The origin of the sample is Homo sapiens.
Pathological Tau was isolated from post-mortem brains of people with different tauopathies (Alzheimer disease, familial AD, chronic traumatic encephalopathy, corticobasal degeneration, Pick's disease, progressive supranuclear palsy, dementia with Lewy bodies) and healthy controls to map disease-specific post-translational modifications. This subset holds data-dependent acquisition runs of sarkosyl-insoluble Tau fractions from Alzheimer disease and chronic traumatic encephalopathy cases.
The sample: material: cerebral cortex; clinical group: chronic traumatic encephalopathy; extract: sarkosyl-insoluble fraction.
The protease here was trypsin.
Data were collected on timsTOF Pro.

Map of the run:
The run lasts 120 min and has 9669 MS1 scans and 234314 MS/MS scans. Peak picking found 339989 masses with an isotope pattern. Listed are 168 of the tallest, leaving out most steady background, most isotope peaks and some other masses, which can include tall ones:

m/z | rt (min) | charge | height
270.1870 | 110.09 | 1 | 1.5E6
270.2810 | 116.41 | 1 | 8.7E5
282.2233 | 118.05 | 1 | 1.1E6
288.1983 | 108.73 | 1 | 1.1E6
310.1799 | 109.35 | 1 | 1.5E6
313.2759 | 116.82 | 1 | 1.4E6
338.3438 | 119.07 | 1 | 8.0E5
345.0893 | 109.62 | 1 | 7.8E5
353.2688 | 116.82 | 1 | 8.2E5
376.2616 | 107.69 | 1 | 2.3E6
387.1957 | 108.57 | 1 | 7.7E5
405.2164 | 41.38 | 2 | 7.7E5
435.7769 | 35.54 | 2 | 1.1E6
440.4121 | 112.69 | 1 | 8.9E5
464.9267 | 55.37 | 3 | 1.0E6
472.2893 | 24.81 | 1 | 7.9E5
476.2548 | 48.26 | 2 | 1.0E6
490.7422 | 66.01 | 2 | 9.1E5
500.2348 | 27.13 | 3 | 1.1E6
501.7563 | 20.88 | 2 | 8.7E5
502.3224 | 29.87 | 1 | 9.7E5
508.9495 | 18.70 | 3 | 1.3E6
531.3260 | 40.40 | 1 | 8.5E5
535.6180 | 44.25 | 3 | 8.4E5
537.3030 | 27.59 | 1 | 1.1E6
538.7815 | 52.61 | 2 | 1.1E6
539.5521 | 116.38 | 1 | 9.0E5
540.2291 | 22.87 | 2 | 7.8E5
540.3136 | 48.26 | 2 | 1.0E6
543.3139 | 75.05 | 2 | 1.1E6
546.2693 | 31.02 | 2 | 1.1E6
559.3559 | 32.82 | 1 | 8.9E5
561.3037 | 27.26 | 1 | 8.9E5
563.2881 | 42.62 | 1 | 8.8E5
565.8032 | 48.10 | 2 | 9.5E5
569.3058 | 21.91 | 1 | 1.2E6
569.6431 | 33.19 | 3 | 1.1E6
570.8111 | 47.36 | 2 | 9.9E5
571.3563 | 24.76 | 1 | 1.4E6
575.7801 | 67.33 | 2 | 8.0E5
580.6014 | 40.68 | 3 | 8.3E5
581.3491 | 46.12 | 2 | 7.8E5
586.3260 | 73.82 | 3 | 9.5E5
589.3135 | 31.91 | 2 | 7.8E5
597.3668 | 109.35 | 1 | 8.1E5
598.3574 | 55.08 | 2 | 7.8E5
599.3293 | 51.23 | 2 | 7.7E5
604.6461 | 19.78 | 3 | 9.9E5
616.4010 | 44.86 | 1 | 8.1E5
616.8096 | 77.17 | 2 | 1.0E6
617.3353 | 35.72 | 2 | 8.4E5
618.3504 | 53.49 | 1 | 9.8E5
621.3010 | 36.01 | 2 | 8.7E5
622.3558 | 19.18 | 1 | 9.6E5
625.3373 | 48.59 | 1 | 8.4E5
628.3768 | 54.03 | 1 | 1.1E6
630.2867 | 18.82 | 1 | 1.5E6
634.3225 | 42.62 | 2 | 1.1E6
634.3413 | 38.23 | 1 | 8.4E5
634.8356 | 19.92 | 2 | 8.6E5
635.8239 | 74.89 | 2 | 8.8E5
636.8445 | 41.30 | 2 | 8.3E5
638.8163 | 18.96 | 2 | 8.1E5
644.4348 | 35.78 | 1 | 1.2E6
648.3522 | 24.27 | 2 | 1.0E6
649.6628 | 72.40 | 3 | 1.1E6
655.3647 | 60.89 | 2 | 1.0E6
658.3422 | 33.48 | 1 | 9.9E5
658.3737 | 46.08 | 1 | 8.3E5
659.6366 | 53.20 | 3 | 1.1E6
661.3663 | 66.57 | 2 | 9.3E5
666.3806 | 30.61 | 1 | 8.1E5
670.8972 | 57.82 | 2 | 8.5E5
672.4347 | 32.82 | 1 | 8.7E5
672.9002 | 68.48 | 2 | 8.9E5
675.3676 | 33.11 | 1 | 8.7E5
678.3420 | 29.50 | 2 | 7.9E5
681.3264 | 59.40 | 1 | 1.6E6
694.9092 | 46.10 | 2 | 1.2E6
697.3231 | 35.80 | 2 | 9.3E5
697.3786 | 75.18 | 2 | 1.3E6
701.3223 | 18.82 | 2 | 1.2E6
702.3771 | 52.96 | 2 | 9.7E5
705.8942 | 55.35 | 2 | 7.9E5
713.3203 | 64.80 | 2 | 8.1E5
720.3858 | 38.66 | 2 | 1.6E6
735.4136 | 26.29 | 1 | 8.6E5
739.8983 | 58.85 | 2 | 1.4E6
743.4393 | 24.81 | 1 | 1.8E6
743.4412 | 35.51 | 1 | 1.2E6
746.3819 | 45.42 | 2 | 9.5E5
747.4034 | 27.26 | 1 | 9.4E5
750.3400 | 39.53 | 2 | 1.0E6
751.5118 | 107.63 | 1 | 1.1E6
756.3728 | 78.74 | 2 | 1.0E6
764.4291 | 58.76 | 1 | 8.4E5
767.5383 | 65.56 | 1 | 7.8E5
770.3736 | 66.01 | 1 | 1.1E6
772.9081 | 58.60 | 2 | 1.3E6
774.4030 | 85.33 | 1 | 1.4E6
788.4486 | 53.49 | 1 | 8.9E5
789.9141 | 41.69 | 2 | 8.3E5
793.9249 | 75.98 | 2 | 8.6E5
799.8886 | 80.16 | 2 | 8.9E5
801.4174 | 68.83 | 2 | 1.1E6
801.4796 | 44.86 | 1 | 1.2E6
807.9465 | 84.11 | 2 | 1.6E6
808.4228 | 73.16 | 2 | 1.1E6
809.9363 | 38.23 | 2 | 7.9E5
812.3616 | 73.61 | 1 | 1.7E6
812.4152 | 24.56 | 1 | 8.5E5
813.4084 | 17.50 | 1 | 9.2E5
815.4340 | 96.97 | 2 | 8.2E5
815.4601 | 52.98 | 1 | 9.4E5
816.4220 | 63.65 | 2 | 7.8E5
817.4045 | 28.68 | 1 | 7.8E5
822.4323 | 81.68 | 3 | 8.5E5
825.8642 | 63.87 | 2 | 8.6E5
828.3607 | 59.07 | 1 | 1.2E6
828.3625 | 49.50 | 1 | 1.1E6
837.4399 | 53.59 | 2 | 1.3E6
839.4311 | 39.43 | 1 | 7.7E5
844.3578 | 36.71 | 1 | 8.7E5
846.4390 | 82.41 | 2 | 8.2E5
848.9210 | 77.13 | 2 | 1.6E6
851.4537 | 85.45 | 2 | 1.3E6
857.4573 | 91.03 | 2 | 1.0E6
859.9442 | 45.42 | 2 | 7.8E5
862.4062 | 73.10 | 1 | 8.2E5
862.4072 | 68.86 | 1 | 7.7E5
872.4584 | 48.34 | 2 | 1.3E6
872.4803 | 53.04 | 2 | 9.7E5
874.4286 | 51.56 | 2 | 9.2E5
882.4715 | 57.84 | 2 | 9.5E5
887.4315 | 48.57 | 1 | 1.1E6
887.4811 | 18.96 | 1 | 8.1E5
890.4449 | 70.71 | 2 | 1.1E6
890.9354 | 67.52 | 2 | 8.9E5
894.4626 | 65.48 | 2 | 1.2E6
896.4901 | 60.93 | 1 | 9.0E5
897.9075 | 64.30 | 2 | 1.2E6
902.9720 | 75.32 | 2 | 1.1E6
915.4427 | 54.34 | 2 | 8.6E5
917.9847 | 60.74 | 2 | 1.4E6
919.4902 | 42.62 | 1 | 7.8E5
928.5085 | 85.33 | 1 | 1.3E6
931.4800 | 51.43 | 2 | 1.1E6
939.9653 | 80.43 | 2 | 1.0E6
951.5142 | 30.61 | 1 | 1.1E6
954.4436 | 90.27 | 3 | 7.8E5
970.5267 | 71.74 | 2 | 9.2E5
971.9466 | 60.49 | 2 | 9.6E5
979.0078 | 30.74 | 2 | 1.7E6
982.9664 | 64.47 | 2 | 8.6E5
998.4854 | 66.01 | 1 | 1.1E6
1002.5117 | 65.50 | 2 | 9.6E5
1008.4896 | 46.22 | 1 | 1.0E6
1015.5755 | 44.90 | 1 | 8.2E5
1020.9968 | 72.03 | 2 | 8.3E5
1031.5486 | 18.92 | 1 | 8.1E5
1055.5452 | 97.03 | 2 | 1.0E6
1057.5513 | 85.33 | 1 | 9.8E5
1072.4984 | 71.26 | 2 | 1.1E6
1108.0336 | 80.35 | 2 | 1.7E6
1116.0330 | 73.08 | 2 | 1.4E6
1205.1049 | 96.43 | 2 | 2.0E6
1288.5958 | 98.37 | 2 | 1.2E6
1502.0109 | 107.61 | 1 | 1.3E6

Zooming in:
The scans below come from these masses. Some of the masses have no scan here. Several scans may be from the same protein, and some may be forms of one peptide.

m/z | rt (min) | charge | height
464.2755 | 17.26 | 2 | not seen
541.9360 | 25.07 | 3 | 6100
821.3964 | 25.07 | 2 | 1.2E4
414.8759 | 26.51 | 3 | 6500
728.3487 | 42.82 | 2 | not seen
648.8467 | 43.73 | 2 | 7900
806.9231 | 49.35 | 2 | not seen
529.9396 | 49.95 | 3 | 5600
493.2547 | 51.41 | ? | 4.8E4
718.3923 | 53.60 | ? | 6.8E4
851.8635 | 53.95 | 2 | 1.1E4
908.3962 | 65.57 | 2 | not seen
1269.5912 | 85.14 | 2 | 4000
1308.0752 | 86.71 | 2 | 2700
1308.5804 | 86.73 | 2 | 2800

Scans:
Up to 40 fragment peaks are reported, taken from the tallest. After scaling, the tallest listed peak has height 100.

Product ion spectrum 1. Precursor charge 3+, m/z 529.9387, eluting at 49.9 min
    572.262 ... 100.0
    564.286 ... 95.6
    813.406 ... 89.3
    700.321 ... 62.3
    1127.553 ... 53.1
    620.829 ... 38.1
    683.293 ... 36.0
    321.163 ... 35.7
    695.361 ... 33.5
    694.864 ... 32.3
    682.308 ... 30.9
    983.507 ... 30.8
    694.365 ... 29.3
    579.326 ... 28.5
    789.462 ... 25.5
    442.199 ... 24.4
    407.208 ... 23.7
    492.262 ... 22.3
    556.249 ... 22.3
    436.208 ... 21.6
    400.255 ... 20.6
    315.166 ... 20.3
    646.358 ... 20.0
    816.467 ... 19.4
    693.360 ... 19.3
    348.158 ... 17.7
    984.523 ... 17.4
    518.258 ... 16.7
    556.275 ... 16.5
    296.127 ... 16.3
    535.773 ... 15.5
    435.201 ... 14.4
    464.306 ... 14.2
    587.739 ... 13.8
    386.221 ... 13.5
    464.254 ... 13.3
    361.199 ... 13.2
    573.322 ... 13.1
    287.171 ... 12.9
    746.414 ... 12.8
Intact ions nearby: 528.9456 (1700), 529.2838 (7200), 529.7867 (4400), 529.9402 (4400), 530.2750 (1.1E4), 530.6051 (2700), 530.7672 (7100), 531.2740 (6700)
Putative peptide: AEFLGSGLLQHNC[Propionamide]K
ID confidence: 0.99
Fragment assignments: 321.163 -> y_2, 435.201 -> y_3, 572.262 -> y_4, 700.321 -> y_5, 813.406 -> y_6, 407.208 -> y_6(2+), 983.507 -> y_8, 492.262 -> y_8(2+), 535.773 -> y_9(2+), 1127.553 -> y_10, 564.286 -> y_10(2+), 620.829 -> y_11(2+), 694.365 -> y_12(2+), 348.158 -> b_3, 518.258 -> b_5, 683.293 -> y_5-17, 315.166 -> int LGSG, 694.864 -> y_12(2+)+i, 695.361 -> y_12(2+)+2i

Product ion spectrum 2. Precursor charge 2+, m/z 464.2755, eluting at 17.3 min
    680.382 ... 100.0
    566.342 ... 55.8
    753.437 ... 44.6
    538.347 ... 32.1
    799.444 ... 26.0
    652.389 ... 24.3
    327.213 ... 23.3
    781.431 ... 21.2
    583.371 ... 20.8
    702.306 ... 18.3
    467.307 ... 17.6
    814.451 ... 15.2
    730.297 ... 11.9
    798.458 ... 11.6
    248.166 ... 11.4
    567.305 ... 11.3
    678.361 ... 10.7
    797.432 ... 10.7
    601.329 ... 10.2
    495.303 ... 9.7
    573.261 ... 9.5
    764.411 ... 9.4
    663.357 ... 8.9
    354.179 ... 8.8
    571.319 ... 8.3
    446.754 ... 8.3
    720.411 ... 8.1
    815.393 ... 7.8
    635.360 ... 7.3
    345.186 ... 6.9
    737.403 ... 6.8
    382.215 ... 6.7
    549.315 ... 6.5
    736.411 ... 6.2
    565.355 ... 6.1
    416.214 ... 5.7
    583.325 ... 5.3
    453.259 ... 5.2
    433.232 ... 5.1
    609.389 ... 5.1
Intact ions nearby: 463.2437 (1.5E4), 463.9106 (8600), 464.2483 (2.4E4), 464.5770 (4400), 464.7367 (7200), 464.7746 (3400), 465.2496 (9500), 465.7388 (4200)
Putative peptide: LGRPAANTK
ID confidence: 0.99
Fragment assignments: 601.329 -> y_6, 814.451 -> y_8, 327.213 -> b_3, 495.303 -> b_5, 566.342 -> b_6, 680.382 -> b_7, 781.431 -> b_8, 416.214 -> y_4-17, 797.432 -> y_8-17, 549.315 -> b_6-17, 663.357 -> b_7-17, 382.215 -> b_8-18(2+), 467.307 -> a_5, 538.347 -> a_6, 652.389 -> a_7, 753.437 -> a_8, 354.179 -> int PAAN

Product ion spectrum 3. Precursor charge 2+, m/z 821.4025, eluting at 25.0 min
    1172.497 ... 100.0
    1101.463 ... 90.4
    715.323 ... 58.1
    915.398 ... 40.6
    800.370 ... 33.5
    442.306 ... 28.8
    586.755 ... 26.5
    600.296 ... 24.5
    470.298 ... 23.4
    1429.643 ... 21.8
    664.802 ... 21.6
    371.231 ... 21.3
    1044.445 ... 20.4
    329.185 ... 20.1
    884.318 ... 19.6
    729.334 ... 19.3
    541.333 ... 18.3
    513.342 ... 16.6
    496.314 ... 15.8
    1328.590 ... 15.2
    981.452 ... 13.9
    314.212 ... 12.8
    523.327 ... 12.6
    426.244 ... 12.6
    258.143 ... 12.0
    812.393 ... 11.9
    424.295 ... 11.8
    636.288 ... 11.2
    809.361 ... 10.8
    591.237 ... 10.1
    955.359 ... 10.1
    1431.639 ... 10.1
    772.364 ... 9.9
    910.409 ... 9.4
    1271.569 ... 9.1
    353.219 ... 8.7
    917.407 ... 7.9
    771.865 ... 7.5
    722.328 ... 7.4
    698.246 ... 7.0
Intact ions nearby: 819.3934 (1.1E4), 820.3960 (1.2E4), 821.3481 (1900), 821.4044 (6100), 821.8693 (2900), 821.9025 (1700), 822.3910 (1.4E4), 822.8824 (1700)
Putative peptide: VLTGVAGEDAEC[Propionamide]HAAK
ID confidence: 0.99
Fragment assignments: 426.244 -> y_4, 600.296 -> y_5, 729.334 -> y_6, 800.370 -> y_7, 915.398 -> y_8, 1044.445 -> y_9, 1101.463 -> y_10, 1172.497 -> y_11, 586.755 -> y_11(2+), 1271.569 -> y_12, 636.288 -> y_12(2+), 1328.590 -> y_13, 664.802 -> y_13(2+), 1429.643 -> y_14, 715.323 -> y_14(2+), 771.865 -> y_15(2+), 314.212 -> b_3, 371.231 -> b_4, 470.298 -> b_5, 541.333 -> b_6, 353.219 -> b_4-18, 523.327 -> b_6-18, 442.306 -> a_5, 513.342 -> a_6, 812.393 -> precursor-18(2+), 258.143 -> int TGV, 772.364 -> y_15(2+)+i

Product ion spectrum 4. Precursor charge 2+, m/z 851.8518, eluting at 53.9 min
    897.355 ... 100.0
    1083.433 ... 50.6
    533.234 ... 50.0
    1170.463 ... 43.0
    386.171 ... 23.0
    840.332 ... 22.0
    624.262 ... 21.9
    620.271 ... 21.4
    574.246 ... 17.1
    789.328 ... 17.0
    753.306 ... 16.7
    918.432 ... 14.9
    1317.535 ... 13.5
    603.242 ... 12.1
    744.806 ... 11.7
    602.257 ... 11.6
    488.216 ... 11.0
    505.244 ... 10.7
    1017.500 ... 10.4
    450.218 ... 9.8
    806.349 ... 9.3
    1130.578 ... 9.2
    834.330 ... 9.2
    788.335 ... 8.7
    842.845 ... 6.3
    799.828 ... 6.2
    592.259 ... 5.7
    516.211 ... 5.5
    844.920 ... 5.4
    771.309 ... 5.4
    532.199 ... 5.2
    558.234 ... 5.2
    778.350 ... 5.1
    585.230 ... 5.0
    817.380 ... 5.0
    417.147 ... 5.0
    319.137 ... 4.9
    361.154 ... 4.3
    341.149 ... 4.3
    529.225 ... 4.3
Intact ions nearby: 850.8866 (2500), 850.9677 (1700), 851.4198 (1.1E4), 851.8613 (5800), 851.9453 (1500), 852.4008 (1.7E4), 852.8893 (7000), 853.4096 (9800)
Putative peptide: DVGNFSWGSEC[Propionamide]C[Propionamide]TR
ID confidence: 0.99
Fragment assignments: 450.218 -> y_3, 624.262 -> y_4, 753.306 -> y_5, 840.332 -> y_6, 897.355 -> y_7, 1083.433 -> y_8, 1170.463 -> y_9, 1317.535 -> y_10, 744.806 -> y_12(2+), 386.171 -> b_4, 533.234 -> b_5, 620.271 -> b_6, 806.349 -> b_7, 516.211 -> b_5-17, 602.257 -> b_6-18, 603.242 -> b_6-17, 788.335 -> b_7-18, 789.328 -> b_7-17, 505.244 -> a_5, 778.350 -> a_7, 842.845 -> precursor-18(2+)

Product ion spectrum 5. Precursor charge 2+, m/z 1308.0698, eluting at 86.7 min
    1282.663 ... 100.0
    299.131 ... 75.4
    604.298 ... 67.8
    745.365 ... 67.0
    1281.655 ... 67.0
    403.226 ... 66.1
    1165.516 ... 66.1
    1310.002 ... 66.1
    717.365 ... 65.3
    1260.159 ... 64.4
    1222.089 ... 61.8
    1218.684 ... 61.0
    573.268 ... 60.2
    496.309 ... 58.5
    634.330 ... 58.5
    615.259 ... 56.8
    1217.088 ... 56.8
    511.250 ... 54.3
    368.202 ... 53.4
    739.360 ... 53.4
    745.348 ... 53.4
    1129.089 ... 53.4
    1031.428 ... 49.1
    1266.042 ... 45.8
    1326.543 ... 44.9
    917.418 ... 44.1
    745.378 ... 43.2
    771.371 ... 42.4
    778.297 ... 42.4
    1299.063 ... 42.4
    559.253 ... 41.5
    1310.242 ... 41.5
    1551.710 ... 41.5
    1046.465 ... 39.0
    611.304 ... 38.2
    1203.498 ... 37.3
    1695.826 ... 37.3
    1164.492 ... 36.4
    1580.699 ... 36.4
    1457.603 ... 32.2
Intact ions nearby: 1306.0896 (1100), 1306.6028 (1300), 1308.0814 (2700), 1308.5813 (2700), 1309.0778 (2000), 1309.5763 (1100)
Putative peptide: SPWNFLGDELYEQSDEEQDSVK
ID confidence: 0.60
Fragment assignments: 1164.492 -> y_10, 745.365 -> b_6, 917.418 -> b_8, 1046.465 -> b_9, 1551.710 -> y_13-18, 615.259 -> b_5-17, 1299.063 -> precursor-18(2+)

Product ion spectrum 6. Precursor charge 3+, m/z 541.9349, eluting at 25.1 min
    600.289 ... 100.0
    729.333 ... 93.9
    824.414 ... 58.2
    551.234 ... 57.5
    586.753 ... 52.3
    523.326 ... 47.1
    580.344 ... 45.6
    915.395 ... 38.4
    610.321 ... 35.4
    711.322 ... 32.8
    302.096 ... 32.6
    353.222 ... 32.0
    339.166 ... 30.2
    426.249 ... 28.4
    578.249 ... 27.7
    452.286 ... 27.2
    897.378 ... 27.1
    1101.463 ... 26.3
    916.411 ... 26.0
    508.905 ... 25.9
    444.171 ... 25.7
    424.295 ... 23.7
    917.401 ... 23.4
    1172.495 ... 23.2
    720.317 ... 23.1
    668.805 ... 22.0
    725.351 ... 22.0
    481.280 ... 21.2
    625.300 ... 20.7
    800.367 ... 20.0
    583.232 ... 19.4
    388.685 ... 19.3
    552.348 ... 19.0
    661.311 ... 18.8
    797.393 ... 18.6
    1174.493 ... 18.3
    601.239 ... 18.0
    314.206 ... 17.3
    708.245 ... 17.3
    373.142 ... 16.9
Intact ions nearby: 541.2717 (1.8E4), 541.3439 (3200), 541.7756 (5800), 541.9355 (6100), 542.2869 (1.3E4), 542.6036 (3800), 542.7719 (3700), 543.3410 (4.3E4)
Relative to scan 3, this peptide measures about 18.01 Da lighter. Recurring here: that scan's y_4, y_5, y_6, y_7, y_8, y_10, y_11 and y_11(2+). Moved by the same mass: scan 3's b_4 to 353.222, b_5 to 452.286, b_6 to 523.326.
Putative peptide: VLT[Dehydrated]GVAGEDAEC[Propionamide]HAAK
ID confidence: 0.75
Fragment assignments: 426.249 -> y_4, 600.289 -> y_5, 729.333 -> y_6, 800.367 -> y_7, 915.395 -> y_8, 1101.463 -> y_10, 551.234 -> y_10(2+), 1172.495 -> y_11, 586.753 -> y_11(2+), 508.905 -> y_15(3+), 353.222 -> b_4, 452.286 -> b_5, 523.326 -> b_6, 580.344 -> b_7, 824.414 -> b_9, 711.322 -> y_6-18, 897.378 -> y_8-18, 552.348 -> a_7, 302.096 -> int GED

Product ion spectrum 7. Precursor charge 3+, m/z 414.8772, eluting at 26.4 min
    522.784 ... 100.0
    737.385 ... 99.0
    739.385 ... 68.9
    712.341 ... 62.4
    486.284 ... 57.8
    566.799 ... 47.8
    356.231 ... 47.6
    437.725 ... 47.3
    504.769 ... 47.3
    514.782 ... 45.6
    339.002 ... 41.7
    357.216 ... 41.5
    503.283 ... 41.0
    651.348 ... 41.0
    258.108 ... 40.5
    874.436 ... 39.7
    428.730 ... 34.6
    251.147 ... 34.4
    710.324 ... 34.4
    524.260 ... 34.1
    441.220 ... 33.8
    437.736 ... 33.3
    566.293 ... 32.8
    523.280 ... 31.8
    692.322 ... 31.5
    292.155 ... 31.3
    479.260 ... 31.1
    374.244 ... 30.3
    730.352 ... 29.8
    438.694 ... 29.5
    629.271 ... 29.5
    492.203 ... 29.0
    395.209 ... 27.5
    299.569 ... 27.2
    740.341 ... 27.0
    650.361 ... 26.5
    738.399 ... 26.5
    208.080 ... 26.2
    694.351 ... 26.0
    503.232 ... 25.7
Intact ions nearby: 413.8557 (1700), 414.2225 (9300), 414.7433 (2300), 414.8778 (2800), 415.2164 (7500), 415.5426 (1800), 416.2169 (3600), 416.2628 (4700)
Putative peptide: [Glu->pyro-Glu]-ESGLHSFEQVK
ID confidence: 0.80
Fragment assignments: 374.244 -> y_3, 503.283 -> y_4, 650.361 -> y_5, 737.385 -> y_6, 874.436 -> y_7, 437.725 -> y_7(2+), 522.784 -> y_9(2+), 566.293 -> y_10(2+), 740.341 -> b_7, 356.231 -> y_3-18, 357.216 -> y_3-17, 712.341 -> a_7

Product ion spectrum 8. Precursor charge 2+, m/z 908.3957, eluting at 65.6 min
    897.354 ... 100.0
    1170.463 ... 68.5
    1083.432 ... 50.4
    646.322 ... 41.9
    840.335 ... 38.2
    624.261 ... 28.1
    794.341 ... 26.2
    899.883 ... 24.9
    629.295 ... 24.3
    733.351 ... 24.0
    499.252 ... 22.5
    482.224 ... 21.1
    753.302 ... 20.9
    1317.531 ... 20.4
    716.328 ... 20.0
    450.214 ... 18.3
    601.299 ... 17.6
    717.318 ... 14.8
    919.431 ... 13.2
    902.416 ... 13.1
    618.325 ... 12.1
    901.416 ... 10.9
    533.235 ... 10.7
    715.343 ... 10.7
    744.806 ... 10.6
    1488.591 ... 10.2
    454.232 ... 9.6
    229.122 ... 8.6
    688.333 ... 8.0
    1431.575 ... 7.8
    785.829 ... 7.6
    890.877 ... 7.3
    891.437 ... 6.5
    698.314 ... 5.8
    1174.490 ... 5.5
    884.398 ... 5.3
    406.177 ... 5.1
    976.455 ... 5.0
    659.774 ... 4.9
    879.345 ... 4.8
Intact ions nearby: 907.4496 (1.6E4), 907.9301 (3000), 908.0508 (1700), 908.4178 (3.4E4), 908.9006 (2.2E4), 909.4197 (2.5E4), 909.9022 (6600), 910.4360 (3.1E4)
Against scan 4, the neutral mass is about 113.09 Da heavier. Shared peaks include scan 4's y_4, y_5, y_6, y_7, y_8, y_9, y_10 and y_12(2+). Shifted by that mass: that scan's b_4 to 499.252 (b_5 here), b_5 to 646.322 (b_6 here), b_6 to 733.351 (b_7 here), b_7 to 919.431 (b_8 here).
Putative peptide: LDVGNFSWGSEC[Propionamide]C[Propionamide]TR
ID confidence: 0.99
Fragment assignments: 450.214 -> y_3, 624.261 -> y_4, 753.302 -> y_5, 840.335 -> y_6, 897.354 -> y_7, 1083.432 -> y_8, 1170.463 -> y_9, 1317.531 -> y_10, 1431.575 -> y_11, 1488.591 -> y_12, 744.806 -> y_12(2+), 794.341 -> y_13(2+), 229.122 -> b_2, 499.252 -> b_5, 646.322 -> b_6, 733.351 -> b_7, 919.431 -> b_8, 976.455 -> b_9, 879.345 -> y_7-18, 785.829 -> y_13-17(2+), 482.224 -> b_5-17, 629.295 -> b_6-17, 715.343 -> b_7-18, 716.328 -> b_7-17, 901.416 -> b_8-18, 902.416 -> b_8-17, 618.325 -> a_6, 891.437 -> a_8, 899.883 -> precursor-17(2+)

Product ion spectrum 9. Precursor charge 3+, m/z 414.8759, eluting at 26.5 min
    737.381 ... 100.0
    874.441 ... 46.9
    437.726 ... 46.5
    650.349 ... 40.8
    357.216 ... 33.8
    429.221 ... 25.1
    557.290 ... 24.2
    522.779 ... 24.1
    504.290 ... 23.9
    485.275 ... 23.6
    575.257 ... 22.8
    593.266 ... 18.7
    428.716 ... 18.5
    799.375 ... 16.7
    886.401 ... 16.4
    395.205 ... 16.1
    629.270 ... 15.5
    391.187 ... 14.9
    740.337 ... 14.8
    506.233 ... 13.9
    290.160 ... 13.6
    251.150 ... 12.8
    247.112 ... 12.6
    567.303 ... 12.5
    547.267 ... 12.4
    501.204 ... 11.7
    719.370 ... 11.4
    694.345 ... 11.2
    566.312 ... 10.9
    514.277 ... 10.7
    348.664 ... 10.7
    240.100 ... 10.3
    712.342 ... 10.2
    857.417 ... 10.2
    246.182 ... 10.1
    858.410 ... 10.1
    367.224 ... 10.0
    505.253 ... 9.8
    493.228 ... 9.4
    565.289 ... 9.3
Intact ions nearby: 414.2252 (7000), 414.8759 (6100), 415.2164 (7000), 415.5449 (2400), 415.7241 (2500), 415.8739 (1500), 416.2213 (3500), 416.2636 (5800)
Putative peptide: ES[Dehydrated]GLHSFEQVK
ID confidence: 0.80
Could also be: E[Dehydrated]SGLHSFEQVK (0.05)
Too few site-determining ions to place the modification firmly.
Fragment assignments (top candidate): 246.182 -> y_2, 650.349 -> y_5, 737.381 -> y_6, 874.441 -> y_7, 437.726 -> y_7(2+), 522.779 -> y_9(2+), 557.290 -> y_10(2+), 506.233 -> b_5, 593.266 -> b_6, 740.337 -> b_7, 357.216 -> y_3-17, 485.275 -> y_4-18, 719.370 -> y_6-18, 857.417 -> y_7-17, 428.716 -> y_7-18(2+), 575.257 -> b_6-18, 712.342 -> a_7, 251.150 -> int LH, 395.205 -> int GLHS

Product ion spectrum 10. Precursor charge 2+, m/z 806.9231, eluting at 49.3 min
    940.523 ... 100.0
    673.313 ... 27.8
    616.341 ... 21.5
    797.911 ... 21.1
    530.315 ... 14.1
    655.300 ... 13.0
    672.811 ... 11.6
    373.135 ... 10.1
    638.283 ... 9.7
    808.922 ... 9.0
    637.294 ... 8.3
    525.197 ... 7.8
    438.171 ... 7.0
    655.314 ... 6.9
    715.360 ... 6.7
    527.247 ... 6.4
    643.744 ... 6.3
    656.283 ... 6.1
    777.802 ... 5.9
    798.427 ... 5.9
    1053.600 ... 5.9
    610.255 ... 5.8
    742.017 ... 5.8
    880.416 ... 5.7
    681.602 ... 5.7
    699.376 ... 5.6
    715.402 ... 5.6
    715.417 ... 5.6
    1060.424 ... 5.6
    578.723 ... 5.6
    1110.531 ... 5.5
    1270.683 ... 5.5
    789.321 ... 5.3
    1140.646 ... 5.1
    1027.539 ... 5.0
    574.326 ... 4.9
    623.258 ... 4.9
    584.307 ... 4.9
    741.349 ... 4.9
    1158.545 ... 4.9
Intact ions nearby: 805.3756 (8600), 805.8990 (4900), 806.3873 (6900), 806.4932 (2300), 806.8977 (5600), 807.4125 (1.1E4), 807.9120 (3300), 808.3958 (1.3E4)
Putative peptide: QSQESLPGAVSPLSGR
ID confidence: 0.90
Fragment assignments: 616.341 -> y_6, 715.417 -> y_7, 940.523 -> y_10, 1053.600 -> y_11, 1140.646 -> y_12, 699.376 -> y_14(2+), 673.313 -> b_6, 655.300 -> b_6-18, 656.283 -> b_6-17, 880.416 -> b_9-18, 797.911 -> precursor-18(2+)

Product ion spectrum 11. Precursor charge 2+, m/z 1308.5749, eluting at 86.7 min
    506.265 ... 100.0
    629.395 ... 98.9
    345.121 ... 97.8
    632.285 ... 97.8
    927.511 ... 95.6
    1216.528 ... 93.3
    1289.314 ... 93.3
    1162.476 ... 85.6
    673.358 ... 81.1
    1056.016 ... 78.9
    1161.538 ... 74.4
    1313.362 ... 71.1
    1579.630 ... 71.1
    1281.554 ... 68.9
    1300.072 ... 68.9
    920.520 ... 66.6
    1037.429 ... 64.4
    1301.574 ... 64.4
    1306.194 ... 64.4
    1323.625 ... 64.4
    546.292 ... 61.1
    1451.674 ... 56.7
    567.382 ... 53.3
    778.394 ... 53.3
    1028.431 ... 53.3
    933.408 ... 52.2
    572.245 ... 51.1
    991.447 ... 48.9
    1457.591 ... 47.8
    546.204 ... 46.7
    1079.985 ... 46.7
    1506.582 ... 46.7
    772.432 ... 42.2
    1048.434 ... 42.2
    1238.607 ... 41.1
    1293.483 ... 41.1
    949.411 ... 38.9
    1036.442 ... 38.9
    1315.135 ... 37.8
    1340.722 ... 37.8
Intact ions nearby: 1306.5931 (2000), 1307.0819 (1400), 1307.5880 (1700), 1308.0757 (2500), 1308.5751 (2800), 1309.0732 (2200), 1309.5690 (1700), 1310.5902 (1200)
Putative peptide: SPWNFLGDELYEQ[Deamidated]SDEEQDSVK
ID confidence: 0.50
Could also be: SPWNFLGDELYEQSDEEQ[Deamidated]DSVK (0.10)
Too few site-determining ions to place the modification firmly.
Fragment assignments (top candidate): 949.411 -> y_8, 1036.442 -> y_9, 1457.591 -> y_12, 1216.528 -> y_20(2+), 632.285 -> b_5, 1300.072 -> precursor-17(2+)

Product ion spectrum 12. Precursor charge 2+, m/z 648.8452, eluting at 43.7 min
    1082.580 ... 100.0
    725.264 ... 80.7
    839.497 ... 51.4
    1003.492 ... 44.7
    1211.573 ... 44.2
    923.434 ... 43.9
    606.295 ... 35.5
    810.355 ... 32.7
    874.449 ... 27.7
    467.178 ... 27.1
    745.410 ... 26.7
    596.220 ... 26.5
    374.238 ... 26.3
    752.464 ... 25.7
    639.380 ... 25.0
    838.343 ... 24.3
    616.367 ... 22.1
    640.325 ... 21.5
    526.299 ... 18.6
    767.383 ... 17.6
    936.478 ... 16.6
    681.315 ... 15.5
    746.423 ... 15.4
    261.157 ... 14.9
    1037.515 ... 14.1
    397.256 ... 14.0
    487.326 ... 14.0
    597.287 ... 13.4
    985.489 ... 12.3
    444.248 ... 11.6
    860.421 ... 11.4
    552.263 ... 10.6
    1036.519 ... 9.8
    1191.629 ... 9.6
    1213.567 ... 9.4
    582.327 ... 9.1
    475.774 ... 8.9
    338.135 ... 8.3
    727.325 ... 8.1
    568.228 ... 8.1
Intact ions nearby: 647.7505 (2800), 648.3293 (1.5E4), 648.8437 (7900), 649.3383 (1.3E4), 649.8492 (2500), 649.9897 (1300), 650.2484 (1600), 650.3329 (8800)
Putative peptide: LT[Dehydrated]PEEEEILNK
ID confidence: 0.80
Fragment assignments: 261.157 -> y_2, 374.238 -> y_3, 487.326 -> y_4, 616.367 -> y_5, 745.410 -> y_6, 874.449 -> y_7, 1003.492 -> y_8, 552.263 -> b_5, 681.315 -> b_6, 810.355 -> b_7, 923.434 -> b_8, 1036.519 -> b_9, 985.489 -> y_8-18, 640.325 -> precursor-17(2+)

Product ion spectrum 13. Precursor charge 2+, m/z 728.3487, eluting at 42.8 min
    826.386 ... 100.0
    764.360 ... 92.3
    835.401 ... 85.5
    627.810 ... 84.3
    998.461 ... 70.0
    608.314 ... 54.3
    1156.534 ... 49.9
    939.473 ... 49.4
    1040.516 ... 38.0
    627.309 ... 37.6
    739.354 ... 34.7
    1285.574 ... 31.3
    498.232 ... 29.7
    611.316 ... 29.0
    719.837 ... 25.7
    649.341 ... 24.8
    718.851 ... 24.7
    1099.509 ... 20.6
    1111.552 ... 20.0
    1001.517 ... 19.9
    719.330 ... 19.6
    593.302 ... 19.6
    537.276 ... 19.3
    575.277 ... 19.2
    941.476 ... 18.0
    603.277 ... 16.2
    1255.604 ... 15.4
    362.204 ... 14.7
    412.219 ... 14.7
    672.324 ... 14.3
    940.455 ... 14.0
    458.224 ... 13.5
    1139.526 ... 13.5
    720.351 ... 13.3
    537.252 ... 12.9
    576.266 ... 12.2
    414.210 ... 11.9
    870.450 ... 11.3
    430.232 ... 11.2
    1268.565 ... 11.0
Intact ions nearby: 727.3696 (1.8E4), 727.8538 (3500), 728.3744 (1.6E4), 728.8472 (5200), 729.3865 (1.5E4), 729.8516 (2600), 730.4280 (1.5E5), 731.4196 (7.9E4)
Putative peptide: GIEGTYADLC[Propionamide]TNK
ID confidence: 0.99
Fragment assignments: 362.204 -> y_3, 649.341 -> y_5, 764.360 -> y_6, 835.401 -> y_7, 998.461 -> y_8, 1099.509 -> y_9, 1156.534 -> y_10, 1285.574 -> y_11, 458.224 -> b_5, 603.277 -> b_6-18, 430.232 -> a_5, 719.837 -> precursor-17(2+)
Likely interfering peptide: AGAGSATLSMAYAGAR, 2+, precursor 727.85. Ions: 537.276 -> y_5, 608.314 -> y_6, 739.354 -> y_7, 826.386 -> y_8, 939.473 -> y_9, 1040.516 -> y_10, 1111.552 -> y_11, 1255.604 -> y_13

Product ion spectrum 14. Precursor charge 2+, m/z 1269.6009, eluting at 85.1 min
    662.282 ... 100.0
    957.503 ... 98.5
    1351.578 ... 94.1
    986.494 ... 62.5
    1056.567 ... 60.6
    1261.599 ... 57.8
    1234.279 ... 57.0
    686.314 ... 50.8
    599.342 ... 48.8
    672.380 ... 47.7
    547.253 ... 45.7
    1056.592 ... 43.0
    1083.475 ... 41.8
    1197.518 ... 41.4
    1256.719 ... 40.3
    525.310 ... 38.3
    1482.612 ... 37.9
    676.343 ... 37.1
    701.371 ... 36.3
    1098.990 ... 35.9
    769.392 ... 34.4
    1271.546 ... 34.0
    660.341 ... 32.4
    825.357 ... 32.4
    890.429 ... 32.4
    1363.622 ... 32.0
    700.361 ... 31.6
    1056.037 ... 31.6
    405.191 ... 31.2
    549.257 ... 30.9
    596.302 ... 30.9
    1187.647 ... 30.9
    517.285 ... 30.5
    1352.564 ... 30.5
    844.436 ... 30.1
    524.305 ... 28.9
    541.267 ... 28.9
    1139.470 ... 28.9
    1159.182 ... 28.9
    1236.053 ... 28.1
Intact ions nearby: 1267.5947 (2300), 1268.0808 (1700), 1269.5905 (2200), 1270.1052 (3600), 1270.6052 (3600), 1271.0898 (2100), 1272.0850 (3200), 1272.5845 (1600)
Putative peptide: VLEC[Propionamide]LASGIVMPDGSGIYDPC[Propionamide]EK
ID confidence: 0.90
Fragment assignments: 547.253 -> y_4, 662.282 -> y_5, 825.357 -> y_6, 1351.578 -> y_12, 1482.612 -> y_13, 1098.990 -> y_20(2+), 700.361 -> b_6, 844.436 -> b_8, 957.503 -> b_9, 1056.567 -> b_10, 769.392 -> b_7-18

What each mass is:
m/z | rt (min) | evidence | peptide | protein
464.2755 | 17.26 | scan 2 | LGRPAANTK | RPS8
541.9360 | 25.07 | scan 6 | VLT[Dehydrated]GVAGEDAEC[Propionamide]HAAK (uncertain) | IPO7, if the peptide is right
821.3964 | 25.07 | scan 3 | VLTGVAGEDAEC[Propionamide]HAAK | IPO7
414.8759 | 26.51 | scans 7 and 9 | ES[Dehydrated]GLHSFEQVK (site uncertain) | ACSL6
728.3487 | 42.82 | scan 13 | GIEGTYADLC[Propionamide]TNK | ACSL6
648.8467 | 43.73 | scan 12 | LT[Dehydrated]PEEEEILNK (uncertain) | RPS8, if the peptide is right
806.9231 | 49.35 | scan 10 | QSQESLPGAVSPLSGR | ANKRD34A
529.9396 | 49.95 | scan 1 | AEFLGSGLLQHNC[Propionamide]K | ACSL6
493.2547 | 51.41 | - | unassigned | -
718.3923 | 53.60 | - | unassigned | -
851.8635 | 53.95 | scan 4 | DVGNFSWGSEC[Propionamide]C[Propionamide]TR | RPS8
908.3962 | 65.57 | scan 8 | LDVGNFSWGSEC[Propionamide]C[Propionamide]TR | RPS8
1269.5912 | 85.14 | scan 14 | VLEC[Propionamide]LASGIVMPDGSGIYDPC[Propionamide]EK | ILF3
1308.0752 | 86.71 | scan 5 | SPWNFLGDELYEQSDEEQDSVK (uncertain) | CLPTM1, if the peptide is right
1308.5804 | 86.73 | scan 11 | SPWNFLGDELYEQ[Deamidated]SDEEQDSVK (uncertain) | CLPTM1, if the peptide is right

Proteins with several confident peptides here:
- Scans 1, 9 and 13: 3 peptides of Long-chain-fatty-acid--CoA ligase 6 (ACSL6, Q9UKU0). These scans cover residues 130-143, 616-628 and 644-654 of its 697 residues. Scan 7 may belong here too.
- Scans 2, 4 and 8: 3 peptides of Small ribosomal subunit protein eS8 (RPS8, P62241). These scans cover residues 29-37 and 60-74 of its 208 residues. Scan 12 may belong here too.